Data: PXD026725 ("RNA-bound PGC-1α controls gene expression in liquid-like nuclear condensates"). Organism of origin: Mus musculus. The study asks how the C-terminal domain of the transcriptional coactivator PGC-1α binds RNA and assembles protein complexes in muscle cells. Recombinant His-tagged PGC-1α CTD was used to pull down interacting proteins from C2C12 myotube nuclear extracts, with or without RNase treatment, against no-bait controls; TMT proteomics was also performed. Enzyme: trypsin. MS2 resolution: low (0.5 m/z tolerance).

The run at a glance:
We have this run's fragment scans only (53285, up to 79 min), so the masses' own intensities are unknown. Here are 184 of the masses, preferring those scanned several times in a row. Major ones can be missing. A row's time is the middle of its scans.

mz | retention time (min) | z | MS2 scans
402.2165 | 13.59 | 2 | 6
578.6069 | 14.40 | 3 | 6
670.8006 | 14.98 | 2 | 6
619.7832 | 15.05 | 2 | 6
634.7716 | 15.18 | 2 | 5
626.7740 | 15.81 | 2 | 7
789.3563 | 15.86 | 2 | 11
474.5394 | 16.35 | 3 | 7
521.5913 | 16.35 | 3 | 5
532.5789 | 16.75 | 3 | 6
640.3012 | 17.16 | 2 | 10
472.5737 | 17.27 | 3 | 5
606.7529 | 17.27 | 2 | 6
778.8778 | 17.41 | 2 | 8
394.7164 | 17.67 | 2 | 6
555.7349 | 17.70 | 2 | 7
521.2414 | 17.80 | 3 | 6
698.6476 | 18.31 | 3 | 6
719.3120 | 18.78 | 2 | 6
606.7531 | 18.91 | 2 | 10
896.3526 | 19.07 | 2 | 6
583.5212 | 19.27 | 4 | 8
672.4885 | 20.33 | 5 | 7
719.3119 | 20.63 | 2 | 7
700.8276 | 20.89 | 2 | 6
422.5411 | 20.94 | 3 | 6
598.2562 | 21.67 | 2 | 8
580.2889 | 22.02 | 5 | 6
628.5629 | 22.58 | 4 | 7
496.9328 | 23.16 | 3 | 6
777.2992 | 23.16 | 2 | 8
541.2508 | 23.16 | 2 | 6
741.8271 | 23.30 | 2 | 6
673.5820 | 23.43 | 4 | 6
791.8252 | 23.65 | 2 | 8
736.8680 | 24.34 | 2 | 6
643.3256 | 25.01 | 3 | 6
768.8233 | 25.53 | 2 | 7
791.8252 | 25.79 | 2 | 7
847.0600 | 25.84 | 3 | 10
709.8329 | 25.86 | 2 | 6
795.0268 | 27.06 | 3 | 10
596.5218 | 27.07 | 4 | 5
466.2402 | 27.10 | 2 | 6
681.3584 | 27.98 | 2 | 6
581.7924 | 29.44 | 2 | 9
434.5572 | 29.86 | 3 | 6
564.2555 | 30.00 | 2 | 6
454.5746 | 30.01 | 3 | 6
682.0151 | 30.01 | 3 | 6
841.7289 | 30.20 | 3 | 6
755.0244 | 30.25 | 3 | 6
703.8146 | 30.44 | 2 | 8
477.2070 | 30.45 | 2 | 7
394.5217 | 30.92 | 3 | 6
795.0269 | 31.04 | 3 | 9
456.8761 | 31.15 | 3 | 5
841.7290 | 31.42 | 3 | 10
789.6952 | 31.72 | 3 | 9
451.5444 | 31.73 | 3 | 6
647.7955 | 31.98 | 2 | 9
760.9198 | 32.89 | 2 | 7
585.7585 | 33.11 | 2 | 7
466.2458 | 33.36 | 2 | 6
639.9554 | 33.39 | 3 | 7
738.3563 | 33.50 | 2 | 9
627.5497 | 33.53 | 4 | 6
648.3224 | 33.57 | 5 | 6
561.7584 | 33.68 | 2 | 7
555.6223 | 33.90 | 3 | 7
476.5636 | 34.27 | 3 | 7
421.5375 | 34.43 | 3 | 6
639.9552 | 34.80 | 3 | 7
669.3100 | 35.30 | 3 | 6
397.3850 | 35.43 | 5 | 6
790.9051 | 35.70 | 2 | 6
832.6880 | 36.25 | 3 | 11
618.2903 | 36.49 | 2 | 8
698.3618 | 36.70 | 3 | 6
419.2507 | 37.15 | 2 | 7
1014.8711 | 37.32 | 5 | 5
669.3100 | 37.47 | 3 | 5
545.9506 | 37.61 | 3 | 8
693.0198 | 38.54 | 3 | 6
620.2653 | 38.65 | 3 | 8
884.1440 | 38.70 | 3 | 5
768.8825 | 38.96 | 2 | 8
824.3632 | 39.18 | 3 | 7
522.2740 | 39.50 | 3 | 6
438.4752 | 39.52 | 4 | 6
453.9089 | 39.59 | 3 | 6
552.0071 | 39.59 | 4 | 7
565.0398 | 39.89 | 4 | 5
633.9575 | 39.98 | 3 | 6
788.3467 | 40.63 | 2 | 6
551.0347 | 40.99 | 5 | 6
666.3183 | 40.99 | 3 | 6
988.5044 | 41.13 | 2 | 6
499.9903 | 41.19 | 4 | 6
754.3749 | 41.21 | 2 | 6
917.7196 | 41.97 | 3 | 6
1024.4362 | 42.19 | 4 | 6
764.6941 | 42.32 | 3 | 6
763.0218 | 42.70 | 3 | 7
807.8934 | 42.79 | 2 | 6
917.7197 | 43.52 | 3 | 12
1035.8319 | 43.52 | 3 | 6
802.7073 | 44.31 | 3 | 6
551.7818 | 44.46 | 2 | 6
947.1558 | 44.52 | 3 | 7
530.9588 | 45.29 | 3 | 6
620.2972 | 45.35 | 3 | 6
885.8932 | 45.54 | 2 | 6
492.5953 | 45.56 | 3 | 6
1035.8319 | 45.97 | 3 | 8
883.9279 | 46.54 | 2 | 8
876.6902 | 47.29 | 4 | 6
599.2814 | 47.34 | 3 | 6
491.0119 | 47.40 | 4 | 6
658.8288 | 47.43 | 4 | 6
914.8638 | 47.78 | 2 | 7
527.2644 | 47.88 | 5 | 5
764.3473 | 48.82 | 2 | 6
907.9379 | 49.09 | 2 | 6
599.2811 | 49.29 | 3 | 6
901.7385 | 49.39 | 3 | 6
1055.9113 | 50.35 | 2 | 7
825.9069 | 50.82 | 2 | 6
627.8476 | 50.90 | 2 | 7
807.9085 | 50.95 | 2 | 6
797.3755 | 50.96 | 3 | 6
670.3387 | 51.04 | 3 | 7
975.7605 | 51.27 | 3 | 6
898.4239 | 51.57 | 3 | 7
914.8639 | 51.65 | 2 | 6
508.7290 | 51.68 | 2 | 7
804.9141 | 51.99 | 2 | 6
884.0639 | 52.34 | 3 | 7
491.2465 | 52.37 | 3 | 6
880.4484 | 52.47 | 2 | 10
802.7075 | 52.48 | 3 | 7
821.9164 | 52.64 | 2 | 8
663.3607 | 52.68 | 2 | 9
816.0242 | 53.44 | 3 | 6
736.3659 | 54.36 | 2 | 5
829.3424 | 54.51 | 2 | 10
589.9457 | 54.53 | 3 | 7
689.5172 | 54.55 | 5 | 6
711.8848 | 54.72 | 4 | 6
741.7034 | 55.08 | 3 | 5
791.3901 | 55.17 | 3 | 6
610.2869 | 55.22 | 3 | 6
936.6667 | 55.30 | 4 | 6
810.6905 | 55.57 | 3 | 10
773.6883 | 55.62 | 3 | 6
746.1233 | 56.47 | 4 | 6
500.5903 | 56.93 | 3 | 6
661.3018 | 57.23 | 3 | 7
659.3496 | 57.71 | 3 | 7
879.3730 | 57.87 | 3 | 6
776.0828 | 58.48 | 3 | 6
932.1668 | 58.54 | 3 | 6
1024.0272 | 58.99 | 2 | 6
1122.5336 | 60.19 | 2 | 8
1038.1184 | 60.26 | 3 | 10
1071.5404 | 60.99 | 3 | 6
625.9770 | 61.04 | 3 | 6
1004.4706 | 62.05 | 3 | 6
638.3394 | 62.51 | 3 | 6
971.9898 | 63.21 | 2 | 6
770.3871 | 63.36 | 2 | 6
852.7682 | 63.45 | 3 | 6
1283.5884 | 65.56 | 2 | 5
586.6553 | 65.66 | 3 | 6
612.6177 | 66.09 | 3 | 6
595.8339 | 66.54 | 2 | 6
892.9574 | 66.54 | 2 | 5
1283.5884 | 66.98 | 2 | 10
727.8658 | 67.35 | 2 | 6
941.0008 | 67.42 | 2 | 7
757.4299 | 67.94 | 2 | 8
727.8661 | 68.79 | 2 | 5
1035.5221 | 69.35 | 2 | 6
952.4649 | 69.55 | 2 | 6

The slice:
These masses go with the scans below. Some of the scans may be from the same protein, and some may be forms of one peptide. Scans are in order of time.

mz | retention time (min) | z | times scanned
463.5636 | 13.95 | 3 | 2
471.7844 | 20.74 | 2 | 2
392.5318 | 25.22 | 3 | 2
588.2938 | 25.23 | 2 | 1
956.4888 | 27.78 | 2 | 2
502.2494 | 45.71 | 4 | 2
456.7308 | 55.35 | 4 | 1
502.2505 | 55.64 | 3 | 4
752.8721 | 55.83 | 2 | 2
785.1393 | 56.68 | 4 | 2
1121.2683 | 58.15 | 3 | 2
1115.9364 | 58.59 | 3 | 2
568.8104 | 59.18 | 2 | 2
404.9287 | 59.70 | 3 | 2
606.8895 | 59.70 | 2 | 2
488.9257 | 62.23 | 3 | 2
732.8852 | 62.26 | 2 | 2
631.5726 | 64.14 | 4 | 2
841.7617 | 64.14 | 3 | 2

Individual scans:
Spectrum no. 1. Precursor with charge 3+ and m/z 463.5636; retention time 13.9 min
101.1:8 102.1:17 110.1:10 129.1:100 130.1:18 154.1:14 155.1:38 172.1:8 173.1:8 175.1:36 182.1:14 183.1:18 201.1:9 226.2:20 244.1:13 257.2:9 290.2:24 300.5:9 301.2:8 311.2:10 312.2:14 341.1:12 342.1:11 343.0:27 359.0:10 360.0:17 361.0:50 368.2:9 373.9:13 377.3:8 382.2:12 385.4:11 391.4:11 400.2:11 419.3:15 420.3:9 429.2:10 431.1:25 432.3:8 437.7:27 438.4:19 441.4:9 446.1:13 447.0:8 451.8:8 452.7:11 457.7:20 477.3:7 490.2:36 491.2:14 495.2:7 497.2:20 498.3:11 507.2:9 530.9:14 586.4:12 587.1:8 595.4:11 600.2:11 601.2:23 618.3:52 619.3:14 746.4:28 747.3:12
Best hit: EAGTVGKGGEQAER
Chance of being right: 90%
Source protein: Ketosamine-3-kinase (Fn3krp, Q8K274)
Peaks accounted for:
- 102.1: a1
- 173.1: a2
- 175.1: y1
- 183.1: b2-H2O
- 201.1: b2
- 341.1: b4-H2O
- 359.0: b4
- 373.9: y7++
- 437.7: y8++
- 497.2: b6-H2O
- 746.4: y7
- 747.3: y7 13C

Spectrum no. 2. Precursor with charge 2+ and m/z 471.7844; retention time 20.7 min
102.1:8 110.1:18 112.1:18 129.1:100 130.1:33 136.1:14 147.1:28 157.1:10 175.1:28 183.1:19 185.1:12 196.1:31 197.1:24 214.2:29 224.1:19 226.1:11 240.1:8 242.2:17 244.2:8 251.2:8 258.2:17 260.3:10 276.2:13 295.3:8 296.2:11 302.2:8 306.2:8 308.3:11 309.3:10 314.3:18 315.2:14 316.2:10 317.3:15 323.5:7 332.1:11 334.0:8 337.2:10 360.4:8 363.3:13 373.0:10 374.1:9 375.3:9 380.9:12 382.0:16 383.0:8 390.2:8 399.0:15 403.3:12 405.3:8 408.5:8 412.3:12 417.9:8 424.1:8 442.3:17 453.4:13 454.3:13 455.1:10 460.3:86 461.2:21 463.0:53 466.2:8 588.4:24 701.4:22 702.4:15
Best hit: QIAQEIIK
Chance of being right: 90%
Source protein: Kinase suppressor of Ras 1 (Ksr1, Q61097)
Peaks accounted for:
- 129.1: y1-H2O
- 147.1: y1
- 214.2: a2
- 224.1: b2-H2O
- 242.2: b2
- 260.3: y2
- 295.3: b3-H2O
- 296.2: b3-NH3
- 424.1: b4-NH3
- 463.0: p-H2O++
- 701.4: y6

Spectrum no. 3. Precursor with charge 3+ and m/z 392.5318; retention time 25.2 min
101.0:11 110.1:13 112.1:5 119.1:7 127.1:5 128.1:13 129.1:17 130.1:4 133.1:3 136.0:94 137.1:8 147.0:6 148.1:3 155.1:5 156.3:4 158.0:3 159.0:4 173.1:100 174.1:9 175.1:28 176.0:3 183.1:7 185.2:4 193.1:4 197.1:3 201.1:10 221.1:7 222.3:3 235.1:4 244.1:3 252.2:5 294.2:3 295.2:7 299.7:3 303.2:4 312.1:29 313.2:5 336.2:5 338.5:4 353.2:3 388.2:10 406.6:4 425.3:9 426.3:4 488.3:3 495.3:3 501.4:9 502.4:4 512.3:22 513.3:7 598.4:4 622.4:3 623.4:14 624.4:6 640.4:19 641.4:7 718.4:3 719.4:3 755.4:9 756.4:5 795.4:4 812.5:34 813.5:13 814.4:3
Best hit: TVYGDQSLHR
Chance of being right: 99%
Source protein: OTU domain-containing protein 1 (Otud1, Q9CUB6)
Peaks accounted for:
- 110.1: imm(H)
- 136.0: imm(Y)
- 173.1: a2
- 175.1: y1
- 183.1: b2-H2O
- 201.1: b2
- 294.2: y2-H2O
- 295.2: y2-NH3
- 312.1: y2
- 425.3: y3
- 426.3: y3 13C
- 488.3: y8++
- 495.3: y4-NH3
- 501.4: b9++
- 512.3: y4
- 513.3: y4 13C
- 622.4: y5-H2O
- 623.4: y5-NH3
- 624.4: y5-NH3 13C
- 640.4: y5
- 641.4: y5 13C
- 755.4: y6
- 756.4: y6 13C
- 812.5: y7
- 813.5: y7 13C

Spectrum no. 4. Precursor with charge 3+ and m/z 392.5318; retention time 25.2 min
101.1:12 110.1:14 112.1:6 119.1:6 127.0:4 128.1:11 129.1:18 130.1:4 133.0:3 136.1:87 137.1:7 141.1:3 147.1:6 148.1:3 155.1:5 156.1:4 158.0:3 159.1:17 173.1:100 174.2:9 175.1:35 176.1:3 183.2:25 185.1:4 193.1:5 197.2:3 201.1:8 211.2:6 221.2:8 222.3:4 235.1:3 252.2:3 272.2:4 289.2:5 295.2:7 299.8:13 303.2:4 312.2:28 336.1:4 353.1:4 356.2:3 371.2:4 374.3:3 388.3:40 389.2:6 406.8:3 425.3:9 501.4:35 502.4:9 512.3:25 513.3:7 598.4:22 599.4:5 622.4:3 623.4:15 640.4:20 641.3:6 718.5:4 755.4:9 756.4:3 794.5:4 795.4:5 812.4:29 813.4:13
The same precursor as scan 3 and at about the same time. The peaks in common include that scan's b9++, y1, y2, y3, y4, y5, y6 and y7.
Best hit: TVYGDQSLHR
Chance of being right: 99%
Source protein: OTU domain-containing protein 1 (Otud1, Q9CUB6)
Peaks accounted for:
- 101.1: b2++
- 110.1: imm(H)
- 136.1: imm(Y)
- 173.1: a2
- 175.1: y1
- 183.2: b2-H2O
- 201.1: b2
- 295.2: y2-NH3
- 312.2: y2
- 406.8: y7++
- 425.3: y3
- 501.4: b9++
- 512.3: y4
- 513.3: y4 13C
- 622.4: y5-H2O
- 640.4: y5
- 641.3: y5 13C
- 755.4: y6
- 756.4: y6 13C
- 812.4: y7
- 813.4: y7 13C

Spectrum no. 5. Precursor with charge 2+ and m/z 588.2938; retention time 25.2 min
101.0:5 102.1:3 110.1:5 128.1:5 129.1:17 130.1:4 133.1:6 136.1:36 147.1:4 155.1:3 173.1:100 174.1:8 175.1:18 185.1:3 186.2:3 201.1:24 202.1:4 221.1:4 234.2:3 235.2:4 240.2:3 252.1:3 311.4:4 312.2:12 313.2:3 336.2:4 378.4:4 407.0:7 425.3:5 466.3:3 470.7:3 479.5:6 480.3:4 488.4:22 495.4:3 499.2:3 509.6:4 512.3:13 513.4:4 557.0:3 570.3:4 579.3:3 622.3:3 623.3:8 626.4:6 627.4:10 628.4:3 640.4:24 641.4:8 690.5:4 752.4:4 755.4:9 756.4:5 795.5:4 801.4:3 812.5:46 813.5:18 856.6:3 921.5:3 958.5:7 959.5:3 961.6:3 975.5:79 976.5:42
Same neutral mass as scan 3, in a different charge state and at about the same time. Shared peaks include that scan's y1, y2, y3, y4, y5, y6, y7 and y8++.
Best hit: TVYGDQSLHR
Chance of being right: 99%
Source protein: OTU domain-containing protein 1 (Otud1, Q9CUB6)
Peaks accounted for:
- 110.1: imm(H)
- 136.1: imm(Y)
- 173.1: a2
- 175.1: y1
- 201.1: b2
- 312.2: y2
- 336.2: a3
- 425.3: y3
- 488.4: y8++
- 495.4: y4-NH3
- 512.3: y4
- 513.4: y4 13C
- 579.3: p-H2O++
- 622.3: y5-H2O
- 623.3: y5-NH3
- 640.4: y5
- 641.4: y5 13C
- 755.4: y6
- 756.4: y6 13C
- 795.5: y7-NH3
- 812.5: y7
- 813.5: y7 13C
- 958.5: y8-NH3
- 959.5: y8-NH3 13C
- 975.5: y8
- 976.5: y8 13C

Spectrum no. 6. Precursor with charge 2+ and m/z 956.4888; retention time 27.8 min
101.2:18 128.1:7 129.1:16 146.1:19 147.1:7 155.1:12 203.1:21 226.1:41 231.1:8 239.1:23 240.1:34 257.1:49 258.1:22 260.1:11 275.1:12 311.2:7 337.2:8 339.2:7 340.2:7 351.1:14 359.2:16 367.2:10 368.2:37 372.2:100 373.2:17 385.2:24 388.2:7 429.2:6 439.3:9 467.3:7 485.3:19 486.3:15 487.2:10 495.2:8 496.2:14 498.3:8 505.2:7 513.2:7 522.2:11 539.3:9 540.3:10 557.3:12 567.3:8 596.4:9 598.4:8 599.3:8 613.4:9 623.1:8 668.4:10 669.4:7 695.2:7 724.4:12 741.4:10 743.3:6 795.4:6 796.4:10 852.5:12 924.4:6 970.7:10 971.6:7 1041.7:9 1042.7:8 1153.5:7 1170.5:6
Best hit: VMQQQQQATQQQLPQK
Chance of being right: 99%
Source protein: Splicing factor 3A subunit 1 (Sf3a1, Q8K4Z5)
Peaks accounted for:
- 129.1: y1-H2O
- 203.1: a2
- 231.1: b2
- 257.1: y2-H2O
- 275.1: y2
- 359.2: b3
- 372.2: y3
- 373.2: y3 13C
- 467.3: y4-H2O
- 485.3: y4
- 596.4: y5-NH3
- 598.4: b5-NH3
- 613.4: y5
- 724.4: y6-NH3
- 741.4: y6
- 743.3: b6
- 852.5: y7-NH3
- 924.4: b8-H2O
- 970.7: y8
- 971.6: y8 13C
- 1041.7: y9
- 1153.5: b10-H2O

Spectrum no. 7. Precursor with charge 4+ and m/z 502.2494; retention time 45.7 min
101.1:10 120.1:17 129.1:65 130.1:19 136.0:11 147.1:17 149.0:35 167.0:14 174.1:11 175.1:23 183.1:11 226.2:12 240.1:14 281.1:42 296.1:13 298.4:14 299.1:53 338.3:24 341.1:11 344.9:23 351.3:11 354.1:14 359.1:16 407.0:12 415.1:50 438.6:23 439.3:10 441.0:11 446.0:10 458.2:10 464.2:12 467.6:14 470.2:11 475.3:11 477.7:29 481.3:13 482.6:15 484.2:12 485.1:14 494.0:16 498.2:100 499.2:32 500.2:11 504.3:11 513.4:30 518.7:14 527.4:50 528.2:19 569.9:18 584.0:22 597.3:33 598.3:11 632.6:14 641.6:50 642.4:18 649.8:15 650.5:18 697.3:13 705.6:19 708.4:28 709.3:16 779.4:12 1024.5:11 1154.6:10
Best hit: KEAENPREVLDQVC[+57.0215]YR
Chance of being right: 99%
Source protein: Splicing factor 3A subunit 1 (Sf3a1, Q8K4Z5)
Peaks accounted for:
- 101.1: a1
- 136.0: imm(Y)
- 175.1: y1
- 240.1: b2-H2O
- 299.1: y4++
- 338.3: y2
- 458.2: b4
- 477.7: b8++
- 481.3: y3-NH3
- 498.2: y3
- 499.2: y3 13C
- 584.0: b10++ or y14+++
- 597.3: y4
- 598.3: y4 13C
- 641.6: b11++
- 705.6: b12++
- 708.4: y5-NH3
- 709.3: y5-NH3 13C

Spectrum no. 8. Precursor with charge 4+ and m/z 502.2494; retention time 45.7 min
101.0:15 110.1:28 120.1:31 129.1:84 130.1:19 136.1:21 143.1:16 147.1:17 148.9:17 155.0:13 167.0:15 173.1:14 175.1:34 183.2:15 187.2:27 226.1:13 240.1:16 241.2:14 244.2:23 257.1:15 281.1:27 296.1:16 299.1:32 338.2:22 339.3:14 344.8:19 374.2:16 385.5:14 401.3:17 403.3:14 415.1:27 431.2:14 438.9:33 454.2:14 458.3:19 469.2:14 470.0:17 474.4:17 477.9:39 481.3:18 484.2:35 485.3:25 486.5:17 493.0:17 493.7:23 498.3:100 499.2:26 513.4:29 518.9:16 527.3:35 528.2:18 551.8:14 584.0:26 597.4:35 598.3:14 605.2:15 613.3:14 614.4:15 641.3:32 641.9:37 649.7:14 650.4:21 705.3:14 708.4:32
Same precursor as scan 7 and at about the same time. Recurring here: scan 7's b4, b8++, b11++, b12++, y1, y2, y3 and y4.
Best hit: KEAENPREVLDQVC[+57.0215]YR
Chance of being right: 99%
Source protein: Splicing factor 3A subunit 1 (Sf3a1, Q8K4Z5)
Peaks accounted for:
- 136.1: imm(Y)
- 175.1: y1
- 338.2: y2
- 458.3: b4
- 477.9: b8++
- 498.3: y3
- 499.2: y3 13C
- 584.0: b10++ or y14+++
- 597.4: y4
- 598.3: y4 13C
- 641.3: b11++
- 705.3: b12++

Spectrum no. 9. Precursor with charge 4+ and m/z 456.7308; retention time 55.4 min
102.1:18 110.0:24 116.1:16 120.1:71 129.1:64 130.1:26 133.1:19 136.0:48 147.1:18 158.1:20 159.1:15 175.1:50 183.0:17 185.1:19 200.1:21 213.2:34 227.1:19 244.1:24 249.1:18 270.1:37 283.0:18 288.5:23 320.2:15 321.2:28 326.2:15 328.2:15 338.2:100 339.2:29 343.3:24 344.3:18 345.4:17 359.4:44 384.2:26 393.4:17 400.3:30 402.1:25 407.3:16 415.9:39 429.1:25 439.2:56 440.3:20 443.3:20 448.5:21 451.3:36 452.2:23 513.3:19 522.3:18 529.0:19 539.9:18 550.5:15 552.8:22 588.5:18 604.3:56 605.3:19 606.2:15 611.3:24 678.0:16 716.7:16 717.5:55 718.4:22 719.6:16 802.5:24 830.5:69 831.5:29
Best hit: YRFHIIPDGNC[+57.0215]LYR
Chance of being right: 98%
Source protein: OTU domain-containing protein 1 (Otud1, Q9CUB6)
Peaks accounted for:
- 110.0: imm(H)
- 120.1: imm(F)
- 136.0: imm(Y)
- 158.1: y1-NH3
- 175.1: y1
- 320.2: b2
- 321.2: y2-NH3
- 338.2: y2
- 359.4: b5++
- 415.9: b6++
- 439.2: a3
- 451.3: y3
- 550.5: b9++
- 604.3: b4
- 605.3: b4 13C
- 611.3: y4
- 717.5: b5
- 718.4: b5 13C
- 802.5: a6
- 830.5: b6
- 831.5: b6 13C

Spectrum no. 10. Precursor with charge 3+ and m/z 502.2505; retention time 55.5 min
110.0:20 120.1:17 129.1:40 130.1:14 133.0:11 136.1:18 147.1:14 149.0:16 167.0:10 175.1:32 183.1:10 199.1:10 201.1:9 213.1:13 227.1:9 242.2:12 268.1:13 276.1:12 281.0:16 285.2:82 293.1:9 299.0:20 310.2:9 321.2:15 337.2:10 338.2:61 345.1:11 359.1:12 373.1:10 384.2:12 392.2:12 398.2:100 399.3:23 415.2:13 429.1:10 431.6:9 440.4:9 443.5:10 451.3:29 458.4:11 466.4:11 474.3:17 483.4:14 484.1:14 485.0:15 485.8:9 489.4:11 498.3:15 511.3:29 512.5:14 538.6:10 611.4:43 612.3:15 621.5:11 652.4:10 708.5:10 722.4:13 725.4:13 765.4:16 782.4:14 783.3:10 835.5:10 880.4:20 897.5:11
Compared with scan 9, the neutral mass is about 319.16 Da lighter. The peaks in common include scan 9's y1, y2, y3 and y4. Moved by the same mass: scan 9's b4 to 285.2 (b2 here), b5 to 398.2 (b3 here), b6 to 511.3 (b4 here).
Best hit: FHIIPDGNC[+57.0215]LYR
Chance of being right: 99%
Source protein: OTU domain-containing protein 1 (Otud1, Q9CUB6)
Peaks accounted for:
- 110.0: imm(H)
- 120.1: imm(F)
- 136.1: imm(Y)
- 175.1: y1
- 285.2: b2
- 321.2: y2-NH3
- 338.2: y2
- 398.2: b3
- 399.3: b3 13C
- 451.3: y3
- 511.3: b4
- 611.4: y4
- 612.3: y4 13C
- 725.4: y5
- 782.4: y6
- 897.5: y7

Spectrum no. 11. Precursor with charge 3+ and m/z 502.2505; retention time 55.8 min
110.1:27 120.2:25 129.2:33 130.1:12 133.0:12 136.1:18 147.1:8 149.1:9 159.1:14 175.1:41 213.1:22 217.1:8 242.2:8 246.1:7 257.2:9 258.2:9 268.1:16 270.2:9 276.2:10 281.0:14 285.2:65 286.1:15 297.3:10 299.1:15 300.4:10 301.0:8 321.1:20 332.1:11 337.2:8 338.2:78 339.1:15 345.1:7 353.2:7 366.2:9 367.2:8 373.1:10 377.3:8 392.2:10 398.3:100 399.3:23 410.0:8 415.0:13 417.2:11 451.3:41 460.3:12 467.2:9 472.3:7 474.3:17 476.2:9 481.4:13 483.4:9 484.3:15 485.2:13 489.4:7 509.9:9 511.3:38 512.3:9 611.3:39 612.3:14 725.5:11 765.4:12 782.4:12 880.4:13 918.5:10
Same precursor as scan 10 and at about the same time. Recurring here: scan 10's b3, b4, y1, y2, y3, y4, y5 and y6.
Best hit: FHIIPDGNC[+57.0215]LYR
Chance of being right: 99%
Source protein: OTU domain-containing protein 1 (Otud1, Q9CUB6)
Peaks accounted for:
- 110.1: imm(H)
- 120.2: imm(F)
- 136.1: imm(Y)
- 175.1: y1
- 257.2: a2
- 285.2: b2
- 321.1: y2-NH3
- 338.2: y2
- 353.2: b6-H2O++
- 392.2: y6++
- 398.3: b3
- 399.3: b3 13C
- 451.3: y3
- 483.4: a4
- 511.3: b4
- 512.3: b4 13C
- 611.3: y4
- 612.3: y4 13C
- 725.5: y5
- 765.4: y6-NH3
- 782.4: y6
- 880.4: y7-NH3

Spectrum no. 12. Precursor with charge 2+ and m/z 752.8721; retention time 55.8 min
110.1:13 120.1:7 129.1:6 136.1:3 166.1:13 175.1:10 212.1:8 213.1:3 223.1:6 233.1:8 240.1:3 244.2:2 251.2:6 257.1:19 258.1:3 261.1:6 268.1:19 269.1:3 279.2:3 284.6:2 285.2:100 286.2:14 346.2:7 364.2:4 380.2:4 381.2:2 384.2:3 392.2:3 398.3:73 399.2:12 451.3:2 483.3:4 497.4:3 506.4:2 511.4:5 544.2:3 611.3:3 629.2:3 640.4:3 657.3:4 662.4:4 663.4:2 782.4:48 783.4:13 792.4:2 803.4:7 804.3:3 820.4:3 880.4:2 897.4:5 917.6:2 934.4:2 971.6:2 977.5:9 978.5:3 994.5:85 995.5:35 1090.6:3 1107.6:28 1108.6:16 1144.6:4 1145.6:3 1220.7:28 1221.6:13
The same neutral mass as scan 10, in a different charge state and at about the same time. The peaks in common include scan 10's b2, b3, b4, y1, y3, y4, y6 and y7.
Best hit: FHIIPDGNC[+57.0215]LYR
Chance of being right: 99%
Source protein: OTU domain-containing protein 1 (Otud1, Q9CUB6)
Peaks accounted for:
- 110.1: imm(H)
- 136.1: imm(Y)
- 175.1: y1
- 257.1: a2
- 268.1: b2-NH3
- 285.2: b2
- 380.2: b3-H2O
- 398.3: b3
- 399.2: b3 13C
- 451.3: y3
- 483.3: a4
- 511.4: b4
- 611.3: y4
- 782.4: y6
- 783.4: y6 13C
- 880.4: y7-NH3
- 897.4: y7
- 977.5: y8-NH3
- 978.5: y8-NH3 13C
- 994.5: y8
- 995.5: y8 13C
- 1107.6: y9
- 1108.6: y9 13C
- 1220.7: y10
- 1221.6: y10 13C

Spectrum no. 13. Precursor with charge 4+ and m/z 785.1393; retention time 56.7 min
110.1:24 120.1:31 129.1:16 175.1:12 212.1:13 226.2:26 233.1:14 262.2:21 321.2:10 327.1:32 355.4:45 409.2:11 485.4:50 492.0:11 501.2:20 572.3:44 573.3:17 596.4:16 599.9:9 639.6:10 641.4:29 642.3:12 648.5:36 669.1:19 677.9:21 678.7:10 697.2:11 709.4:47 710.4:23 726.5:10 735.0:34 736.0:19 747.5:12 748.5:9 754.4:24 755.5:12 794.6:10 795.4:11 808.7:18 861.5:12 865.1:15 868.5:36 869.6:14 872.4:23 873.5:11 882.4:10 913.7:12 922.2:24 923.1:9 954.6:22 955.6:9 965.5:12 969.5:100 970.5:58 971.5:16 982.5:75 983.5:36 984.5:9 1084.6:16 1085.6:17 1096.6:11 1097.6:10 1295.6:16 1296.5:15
Best hit: IRQNEINNPKFNFLNPNDPYHAYYR
Chance of being right: 99%
Source protein: Splicing factor 3A subunit 1 (Sf3a1, Q8K4Z5)
Peaks accounted for:
- 110.1: imm(H)
- 120.1: imm(F)
- 175.1: y1
- 321.2: y2-NH3 or b5++
- 355.4: y5++
- 485.4: y7++
- 492.0: b8++
- 501.2: y3
- 572.3: y4
- 573.3: y4 13C
- 599.9: y9++
- 641.4: b5
- 642.3: b5 13C
- 648.5: y10++
- 677.9: b11++
- 709.4: y5
- 710.4: y5 13C
- 735.0: b12++
- 754.4: b6
- 755.5: b6 13C
- 795.4: y19+++
- 808.7: b13++
- 865.1: b14++
- 868.5: b7
- 869.6: b7 13C
- 872.4: y6
- 873.5: y6 13C
- 922.2: b15++
- 954.6: a8
- 965.5: b8-NH3
- 969.5: y7
- 982.5: b8
- 983.5: b8 13C
- 1084.6: y8
- 1295.6: y10
- 1296.5: y10 13C

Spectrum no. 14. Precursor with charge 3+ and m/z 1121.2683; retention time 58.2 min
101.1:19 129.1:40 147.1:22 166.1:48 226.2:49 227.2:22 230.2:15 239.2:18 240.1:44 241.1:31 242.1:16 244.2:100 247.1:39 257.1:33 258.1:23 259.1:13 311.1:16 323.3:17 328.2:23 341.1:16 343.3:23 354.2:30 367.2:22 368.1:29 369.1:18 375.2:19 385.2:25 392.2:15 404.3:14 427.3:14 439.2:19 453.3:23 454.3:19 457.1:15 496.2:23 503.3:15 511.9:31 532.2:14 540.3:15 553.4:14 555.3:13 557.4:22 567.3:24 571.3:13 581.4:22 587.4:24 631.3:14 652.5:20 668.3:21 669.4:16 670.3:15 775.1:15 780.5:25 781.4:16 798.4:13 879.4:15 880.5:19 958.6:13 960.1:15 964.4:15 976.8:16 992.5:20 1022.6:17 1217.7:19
Best hit: VM[+15.9949]QQQQQATQQQLPQKVQAQVIQETIVPK
Chance of being right: 90%
Source protein: Splicing factor 3A subunit 1 (Sf3a1, Q8K4Z5)
Peaks accounted for:
- 129.1: y1-H2O
- 147.1: y1
- 226.2: y2-H2O
- 244.2: y2
- 247.1: b2
- 343.3: y3
- 375.2: b3
- 503.3: b4
- 557.4: y5
- 631.3: b5
- 958.6: b8
- 960.1: y17++

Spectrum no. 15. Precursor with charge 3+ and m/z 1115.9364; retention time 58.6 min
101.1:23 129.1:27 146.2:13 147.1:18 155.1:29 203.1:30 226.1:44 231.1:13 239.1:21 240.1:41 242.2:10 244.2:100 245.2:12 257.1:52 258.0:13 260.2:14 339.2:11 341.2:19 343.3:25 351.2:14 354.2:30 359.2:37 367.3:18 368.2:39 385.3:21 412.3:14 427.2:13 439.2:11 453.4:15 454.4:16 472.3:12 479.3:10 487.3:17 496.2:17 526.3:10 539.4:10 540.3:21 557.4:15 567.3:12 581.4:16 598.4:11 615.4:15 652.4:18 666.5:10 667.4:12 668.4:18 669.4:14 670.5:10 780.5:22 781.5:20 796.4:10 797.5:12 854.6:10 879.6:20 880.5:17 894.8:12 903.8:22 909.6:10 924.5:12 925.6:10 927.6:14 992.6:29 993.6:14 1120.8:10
Relative to scan 14, this peptide measures about 16.00 Da lighter. Shared peaks include scan 14's y1, y2, y3 and y5. Shifted by that mass: that scan's b2 to 231.1, b3 to 359.2, b4 to 487.3, b5 to 615.4.
Best hit: VMQQQQQATQQQLPQKVQAQVIQETIVPK
Chance of being right: 90%
Source protein: Splicing factor 3A subunit 1 (Sf3a1, Q8K4Z5)
Peaks accounted for:
- 129.1: y1-H2O
- 147.1: y1
- 203.1: a2
- 226.1: y2-H2O
- 231.1: b2
- 244.2: y2
- 341.2: b3-H2O
- 343.3: y3
- 359.2: b3
- 487.3: b4
- 539.4: y5-H2O
- 557.4: y5
- 598.4: b5-NH3
- 615.4: b5
- 796.4: y7-H2O or y21-H2O+++
- 797.5: y7-NH3
- 903.8: y16++
- 909.6: y8-H2O
- 924.5: b8-H2O
- 927.6: y8

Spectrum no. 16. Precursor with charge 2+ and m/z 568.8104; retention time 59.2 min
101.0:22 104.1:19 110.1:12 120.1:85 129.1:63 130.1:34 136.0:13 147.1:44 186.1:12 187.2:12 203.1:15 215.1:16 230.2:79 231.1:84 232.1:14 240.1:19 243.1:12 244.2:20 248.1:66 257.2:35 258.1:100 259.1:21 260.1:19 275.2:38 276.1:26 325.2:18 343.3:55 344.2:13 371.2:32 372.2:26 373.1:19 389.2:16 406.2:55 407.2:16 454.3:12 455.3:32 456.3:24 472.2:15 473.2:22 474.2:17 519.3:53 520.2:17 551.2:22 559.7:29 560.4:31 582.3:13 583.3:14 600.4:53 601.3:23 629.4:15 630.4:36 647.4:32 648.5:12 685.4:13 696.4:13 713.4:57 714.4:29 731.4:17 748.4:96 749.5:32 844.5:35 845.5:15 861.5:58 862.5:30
Best hit: QFLTQLMQK
Chance of being right: 99%
Source protein: Splicing factor 3A subunit 1 (Sf3a1, Q8K4Z5)
Peaks accounted for:
- 101.0: a1
- 104.1: imm(M)
- 120.1: imm(F)
- 129.1: y1-H2O
- 147.1: y1
- 248.1: a2
- 257.2: y2-H2O
- 258.1: b2-H2O
- 275.2: y2
- 276.1: b2
- 371.2: b3-H2O
- 389.2: b3
- 406.2: y3
- 407.2: y3 13C
- 472.2: b4-H2O
- 473.2: b4-NH3
- 519.3: y4
- 520.2: y4 13C
- 559.7: p-H2O++
- 600.4: b5-H2O
- 647.4: y5
- 648.5: y5 13C
- 713.4: b6-H2O
- 714.4: b6-H2O 13C
- 731.4: b6
- 748.4: y6
- 749.5: y6 13C
- 844.5: b7-H2O or y7-NH3
- 861.5: y7

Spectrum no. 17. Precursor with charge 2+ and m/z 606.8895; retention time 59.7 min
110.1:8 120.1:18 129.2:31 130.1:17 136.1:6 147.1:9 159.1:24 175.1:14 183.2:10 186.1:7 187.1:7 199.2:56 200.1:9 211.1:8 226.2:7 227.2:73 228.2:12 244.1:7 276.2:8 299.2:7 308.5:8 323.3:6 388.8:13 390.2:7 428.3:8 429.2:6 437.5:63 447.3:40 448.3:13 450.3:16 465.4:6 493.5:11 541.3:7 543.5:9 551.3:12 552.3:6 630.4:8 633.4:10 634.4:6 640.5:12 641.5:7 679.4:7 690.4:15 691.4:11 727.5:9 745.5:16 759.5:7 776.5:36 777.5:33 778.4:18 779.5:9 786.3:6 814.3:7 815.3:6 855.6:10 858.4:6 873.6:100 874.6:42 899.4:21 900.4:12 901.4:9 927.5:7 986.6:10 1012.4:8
Best hit: ILIPPKGLFSK
Chance of being right: 99%
Source protein: Splicing factor 3A subunit 1 (Sf3a1, Q8K4Z5)
Peaks accounted for:
- 120.1: imm(F)
- 129.2: y1-H2O
- 147.1: y1
- 199.2: a2
- 227.2: b2
- 276.2: y5++
- 388.8: y7++
- 428.3: y8-H2O++
- 437.5: y8++ or b4
- 551.3: y5
- 679.4: y6
- 759.5: y7-NH3
- 776.5: y7
- 855.6: y8-H2O
- 873.6: y8
- 874.6: y8 13C
- 986.6: y9

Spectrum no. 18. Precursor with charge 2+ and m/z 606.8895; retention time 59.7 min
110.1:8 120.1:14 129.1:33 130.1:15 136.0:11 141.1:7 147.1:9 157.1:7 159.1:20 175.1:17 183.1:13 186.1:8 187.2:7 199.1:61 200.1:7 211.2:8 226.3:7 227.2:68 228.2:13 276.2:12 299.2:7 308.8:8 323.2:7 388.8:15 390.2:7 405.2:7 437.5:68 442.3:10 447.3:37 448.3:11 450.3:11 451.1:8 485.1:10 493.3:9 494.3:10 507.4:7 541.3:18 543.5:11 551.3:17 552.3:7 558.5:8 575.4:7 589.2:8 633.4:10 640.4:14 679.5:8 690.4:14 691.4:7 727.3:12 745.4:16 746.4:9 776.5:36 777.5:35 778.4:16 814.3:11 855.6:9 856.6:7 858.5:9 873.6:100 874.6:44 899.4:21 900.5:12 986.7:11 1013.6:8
The same precursor as scan 17 and at about the same time. Shared peaks include scan 17's y1, y5, y5++, y6, y7, y7++, y8 and y9.
Best hit: ILIPPKGLFSK
Chance of being right: 99%
Source protein: Splicing factor 3A subunit 1 (Sf3a1, Q8K4Z5)
Peaks accounted for:
- 120.1: imm(F)
- 129.1: y1-H2O
- 147.1: y1
- 199.1: a2
- 227.2: b2
- 276.2: y5++
- 388.8: y7++
- 437.5: b4 or y8++
- 494.3: y4
- 551.3: y5
- 552.3: y5 13C
- 679.5: y6
- 776.5: y7
- 873.6: y8
- 874.6: y8 13C
- 986.7: y9

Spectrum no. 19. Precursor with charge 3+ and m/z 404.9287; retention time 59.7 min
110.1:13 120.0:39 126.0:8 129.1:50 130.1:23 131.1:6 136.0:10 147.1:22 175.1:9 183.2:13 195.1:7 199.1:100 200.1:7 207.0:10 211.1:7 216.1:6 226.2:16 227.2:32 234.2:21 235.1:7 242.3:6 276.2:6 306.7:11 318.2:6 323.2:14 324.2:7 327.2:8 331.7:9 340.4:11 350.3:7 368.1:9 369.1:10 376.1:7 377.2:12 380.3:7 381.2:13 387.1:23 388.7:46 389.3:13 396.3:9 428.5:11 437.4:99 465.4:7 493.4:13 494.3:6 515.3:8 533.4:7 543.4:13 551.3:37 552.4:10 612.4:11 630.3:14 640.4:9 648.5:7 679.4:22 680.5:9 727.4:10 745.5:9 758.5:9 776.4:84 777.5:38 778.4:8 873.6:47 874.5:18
The same neutral mass as scan 17, in a different charge state and at about the same time. Recurring here: that scan's b2, y1, y5, y5++, y6, y7, y7++ and y8.
Best hit: ILIPPKGLFSK
Chance of being right: 99%
Source protein: Splicing factor 3A subunit 1 (Sf3a1, Q8K4Z5)
Peaks accounted for:
- 120.0: imm(F)
- 129.1: y1-H2O
- 147.1: y1
- 199.1: a2
- 216.1: y2-H2O
- 227.2: b2
- 234.2: y2
- 276.2: y5++
- 340.4: y6++ or b3
- 381.2: y3
- 388.7: y7++
- 437.4: y8++
- 551.3: y5
- 552.4: y5 13C
- 679.4: y6
- 680.5: y6 13C
- 758.5: y7-H2O
- 776.4: y7
- 777.5: y7 13C
- 873.6: y8
- 874.5: y8 13C

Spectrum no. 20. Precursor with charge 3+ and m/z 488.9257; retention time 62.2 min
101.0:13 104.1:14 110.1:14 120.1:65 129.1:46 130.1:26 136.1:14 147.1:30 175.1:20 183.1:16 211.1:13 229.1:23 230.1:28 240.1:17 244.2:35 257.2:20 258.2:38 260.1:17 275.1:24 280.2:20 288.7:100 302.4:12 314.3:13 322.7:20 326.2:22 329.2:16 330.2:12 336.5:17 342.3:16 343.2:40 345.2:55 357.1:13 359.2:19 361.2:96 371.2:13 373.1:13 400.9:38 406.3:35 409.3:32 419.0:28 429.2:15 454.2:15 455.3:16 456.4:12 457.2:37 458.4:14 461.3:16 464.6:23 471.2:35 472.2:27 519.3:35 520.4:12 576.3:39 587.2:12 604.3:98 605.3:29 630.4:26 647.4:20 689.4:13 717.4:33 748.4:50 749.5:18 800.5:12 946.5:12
Relative to scan 16, this peptide measures about 328.15 Da heavier. Shared peaks include scan 16's y1, y2, y3, y4, y5 and y6. Moved by the same mass: that scan's b2 to 604.3 (b5 here), b3 to 717.4 (b6 here).
Best hit: N[+0.9840]GRQFLTQLMQK
Chance of being right: 95%
Source protein: Splicing factor 3A subunit 1 (Sf3a1, Q8K4Z5)
Peaks accounted for:
- 104.1: imm(M)
- 120.1: imm(F)
- 129.1: y1-H2O
- 147.1: y1
- 229.1: b4++
- 258.2: y2-NH3
- 275.1: y2
- 329.2: b3
- 359.2: b6++
- 400.9: b7-H2O++
- 406.3: y3
- 429.2: a4
- 457.2: b4
- 519.3: y4
- 520.4: y4 13C
- 604.3: b5
- 605.3: b5 13C
- 630.4: y5-NH3
- 647.4: y5
- 717.4: b6
- 748.4: y6
- 749.5: y6 13C
- 800.5: b7-H2O
- 946.5: b8

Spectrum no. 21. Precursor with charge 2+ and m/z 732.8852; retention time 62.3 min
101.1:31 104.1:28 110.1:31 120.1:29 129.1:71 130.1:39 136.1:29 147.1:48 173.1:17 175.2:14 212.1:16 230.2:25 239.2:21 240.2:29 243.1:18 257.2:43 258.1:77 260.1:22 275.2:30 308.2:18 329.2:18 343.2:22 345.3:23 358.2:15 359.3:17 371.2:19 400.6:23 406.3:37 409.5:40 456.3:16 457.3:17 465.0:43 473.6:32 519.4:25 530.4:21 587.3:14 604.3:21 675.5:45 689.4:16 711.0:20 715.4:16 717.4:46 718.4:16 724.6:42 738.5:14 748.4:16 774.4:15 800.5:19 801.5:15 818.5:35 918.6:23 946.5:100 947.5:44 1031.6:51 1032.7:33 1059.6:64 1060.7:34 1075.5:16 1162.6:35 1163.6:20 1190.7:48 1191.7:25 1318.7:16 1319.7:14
Same neutral mass as scan 20, in a different charge state and at about the same time. The peaks in common include scan 20's b6, b6++, b8, y1, y2, y3, y4 and y6.
Best hit: N[+0.9840]GRQFLTQLMQK
Chance of being right: 99%
Source protein: Splicing factor 3A subunit 1 (Sf3a1, Q8K4Z5)
Peaks accounted for:
- 104.1: imm(M)
- 120.1: imm(F)
- 129.1: y1-H2O
- 147.1: y1
- 173.1: b2
- 257.2: y2-H2O
- 258.1: y2-NH3
- 275.2: y2
- 329.2: b3
- 359.3: b6++
- 406.3: y3
- 457.3: b4
- 519.4: y4
- 530.4: b9++
- 587.3: b5-NH3
- 604.3: b5
- 675.5: y11++
- 717.4: b6
- 718.4: b6 13C
- 748.4: y6
- 800.5: b7-H2O
- 818.5: b7
- 946.5: b8
- 947.5: b8 13C
- 1059.6: b9
- 1060.7: b9 13C
- 1190.7: b10
- 1191.7: b10 13C
- 1318.7: b11
- 1319.7: b11 13C

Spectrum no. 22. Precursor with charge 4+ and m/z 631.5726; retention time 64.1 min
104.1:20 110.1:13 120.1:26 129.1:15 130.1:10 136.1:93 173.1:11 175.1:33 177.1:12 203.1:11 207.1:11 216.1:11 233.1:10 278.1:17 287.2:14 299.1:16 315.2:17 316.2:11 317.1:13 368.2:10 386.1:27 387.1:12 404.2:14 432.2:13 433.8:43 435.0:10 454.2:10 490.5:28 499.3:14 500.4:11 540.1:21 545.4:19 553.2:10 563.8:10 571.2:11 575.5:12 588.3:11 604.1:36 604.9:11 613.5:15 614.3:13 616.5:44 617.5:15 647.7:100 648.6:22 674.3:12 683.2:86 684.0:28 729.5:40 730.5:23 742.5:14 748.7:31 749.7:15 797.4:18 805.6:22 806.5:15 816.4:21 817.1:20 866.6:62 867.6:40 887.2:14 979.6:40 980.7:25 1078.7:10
Best hit: DSNSLAYYNMASGAVIHLALKER
Chance of being right: 99%
Source protein: Splicing factor 3A subunit 1 (Sf3a1, Q8K4Z5)
Peaks accounted for:
- 104.1: imm(M)
- 110.1: imm(H)
- 136.1: imm(Y)
- 175.1: y1 or a2
- 203.1: b2
- 287.2: y2-NH3
- 299.1: b3-H2O
- 317.1: b3
- 386.1: b4-H2O
- 404.2: b4
- 432.2: y3
- 433.8: y7++
- 490.5: y8++
- 499.3: b5-H2O
- 540.1: y9++
- 545.4: y4
- 571.2: b6-NH3
- 575.5: y10++
- 588.3: b6
- 604.1: y11++
- 616.5: y5
- 617.5: y5 13C
- 647.7: y12++
- 683.2: y13++
- 729.5: y6
- 730.5: y6 13C
- 748.7: y14++
- 805.6: y15++
- 866.6: y7
- 867.6: y7 13C
- 887.2: y16++
- 979.6: y8
- 980.7: y8 13C
- 1078.7: y9

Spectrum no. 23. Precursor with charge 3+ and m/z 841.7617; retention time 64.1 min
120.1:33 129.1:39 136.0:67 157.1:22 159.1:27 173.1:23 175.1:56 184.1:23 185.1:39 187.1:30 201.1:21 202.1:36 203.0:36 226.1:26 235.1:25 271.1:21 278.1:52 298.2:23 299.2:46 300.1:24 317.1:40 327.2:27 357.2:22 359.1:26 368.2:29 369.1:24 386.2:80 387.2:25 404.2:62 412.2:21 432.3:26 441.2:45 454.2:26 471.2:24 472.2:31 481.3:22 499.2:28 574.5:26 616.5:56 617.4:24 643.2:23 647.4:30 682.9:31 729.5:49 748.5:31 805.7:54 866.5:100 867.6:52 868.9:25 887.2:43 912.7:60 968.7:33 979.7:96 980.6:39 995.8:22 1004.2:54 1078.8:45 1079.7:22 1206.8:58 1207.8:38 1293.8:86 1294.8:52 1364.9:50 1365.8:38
Same neutral mass as scan 22, at another charge and at about the same time. Shared peaks include scan 22's y7, y8, y9, y12++, y13++, y14++, y15++ and y16++.
Best hit: DSNSLAYYNMASGAVIHLALKER
Chance of being right: 99%
Source protein: Splicing factor 3A subunit 1 (Sf3a1, Q8K4Z5)
Peaks accounted for:
- 136.0: imm(Y)
- 157.1: y1-H2O
- 175.1: y1 or a2
- 185.1: b2-H2O
- 299.2: b3-H2O
- 317.1: b3
- 386.2: b4-H2O
- 404.2: b4
- 432.3: y3
- 499.2: b5-H2O
- 616.5: y5
- 617.4: y5 13C
- 647.4: y12++
- 682.9: y13++
- 729.5: y6
- 748.5: y14++
- 805.7: y15++
- 866.5: y7
- 867.6: y7 13C
- 887.2: y16++
- 968.7: y17++
- 979.7: y8
- 980.6: y8 13C
- 1004.2: y18++
- 1078.8: y9
- 1079.7: y9 13C
- 1206.8: y11
- 1207.8: y11 13C
- 1293.8: y12
- 1294.8: y12 13C
- 1364.9: y13
- 1365.8: y13 13C

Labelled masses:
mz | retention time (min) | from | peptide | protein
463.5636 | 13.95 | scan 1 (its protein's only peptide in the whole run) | EAGTVGKGGEQAER | Fn3krp (rests on one peptide)
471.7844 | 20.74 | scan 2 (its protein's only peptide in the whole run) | QIAQEIIK | Ksr1 (rests on one peptide)
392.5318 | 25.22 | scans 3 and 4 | TVYGDQSLHR | Otud1
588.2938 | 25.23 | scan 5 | TVYGDQSLHR | Otud1
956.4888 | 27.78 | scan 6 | VMQQQQQATQQQLPQK | Sf3a1
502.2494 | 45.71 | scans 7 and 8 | KEAENPREVLDQVC[+57.0215]YR | Sf3a1
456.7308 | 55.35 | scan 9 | YRFHIIPDGNC[+57.0215]LYR | Otud1
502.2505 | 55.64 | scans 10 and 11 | FHIIPDGNC[+57.0215]LYR | Otud1
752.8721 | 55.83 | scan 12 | FHIIPDGNC[+57.0215]LYR | Otud1
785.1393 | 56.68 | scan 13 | IRQNEINNPKFNFLNPNDPYHAYYR | Sf3a1
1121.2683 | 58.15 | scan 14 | VM[+15.9949]QQQQQATQQQLPQKVQAQVIQETIVPK | Sf3a1
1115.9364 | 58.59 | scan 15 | VMQQQQQATQQQLPQKVQAQVIQETIVPK | Sf3a1
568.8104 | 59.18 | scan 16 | QFLTQLMQK | Sf3a1
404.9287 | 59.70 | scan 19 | ILIPPKGLFSK | Sf3a1
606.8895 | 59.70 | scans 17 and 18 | ILIPPKGLFSK | Sf3a1
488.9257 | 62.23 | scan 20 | N[+0.9840]GRQFLTQLMQK | Sf3a1
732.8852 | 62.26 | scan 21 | N[+0.9840]GRQFLTQLMQK | Sf3a1
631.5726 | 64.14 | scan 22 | DSNSLAYYNMASGAVIHLALKER | Sf3a1
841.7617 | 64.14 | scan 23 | DSNSLAYYNMASGAVIHLALKER | Sf3a1

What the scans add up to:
- Scans 3, 4, 5, 9, 10, 11 and 12: 3 peptides of OTU domain-containing protein 1 (Otud1, Q9CUB6). These scans cover residues 283-296 and 301-310 of its 454 residues.
- Scans 6, 7, 8, 13, 14, 15, 16, 17, 18, 19, 20, 21, 22 and 23: 8 peptides of Splicing factor 3A subunit 1 (Sf3a1, Q8K4Z5). These scans cover residues 71-95, 116-144, 177-188, 218-228, 231-246 and 764-786 of its 791 residues.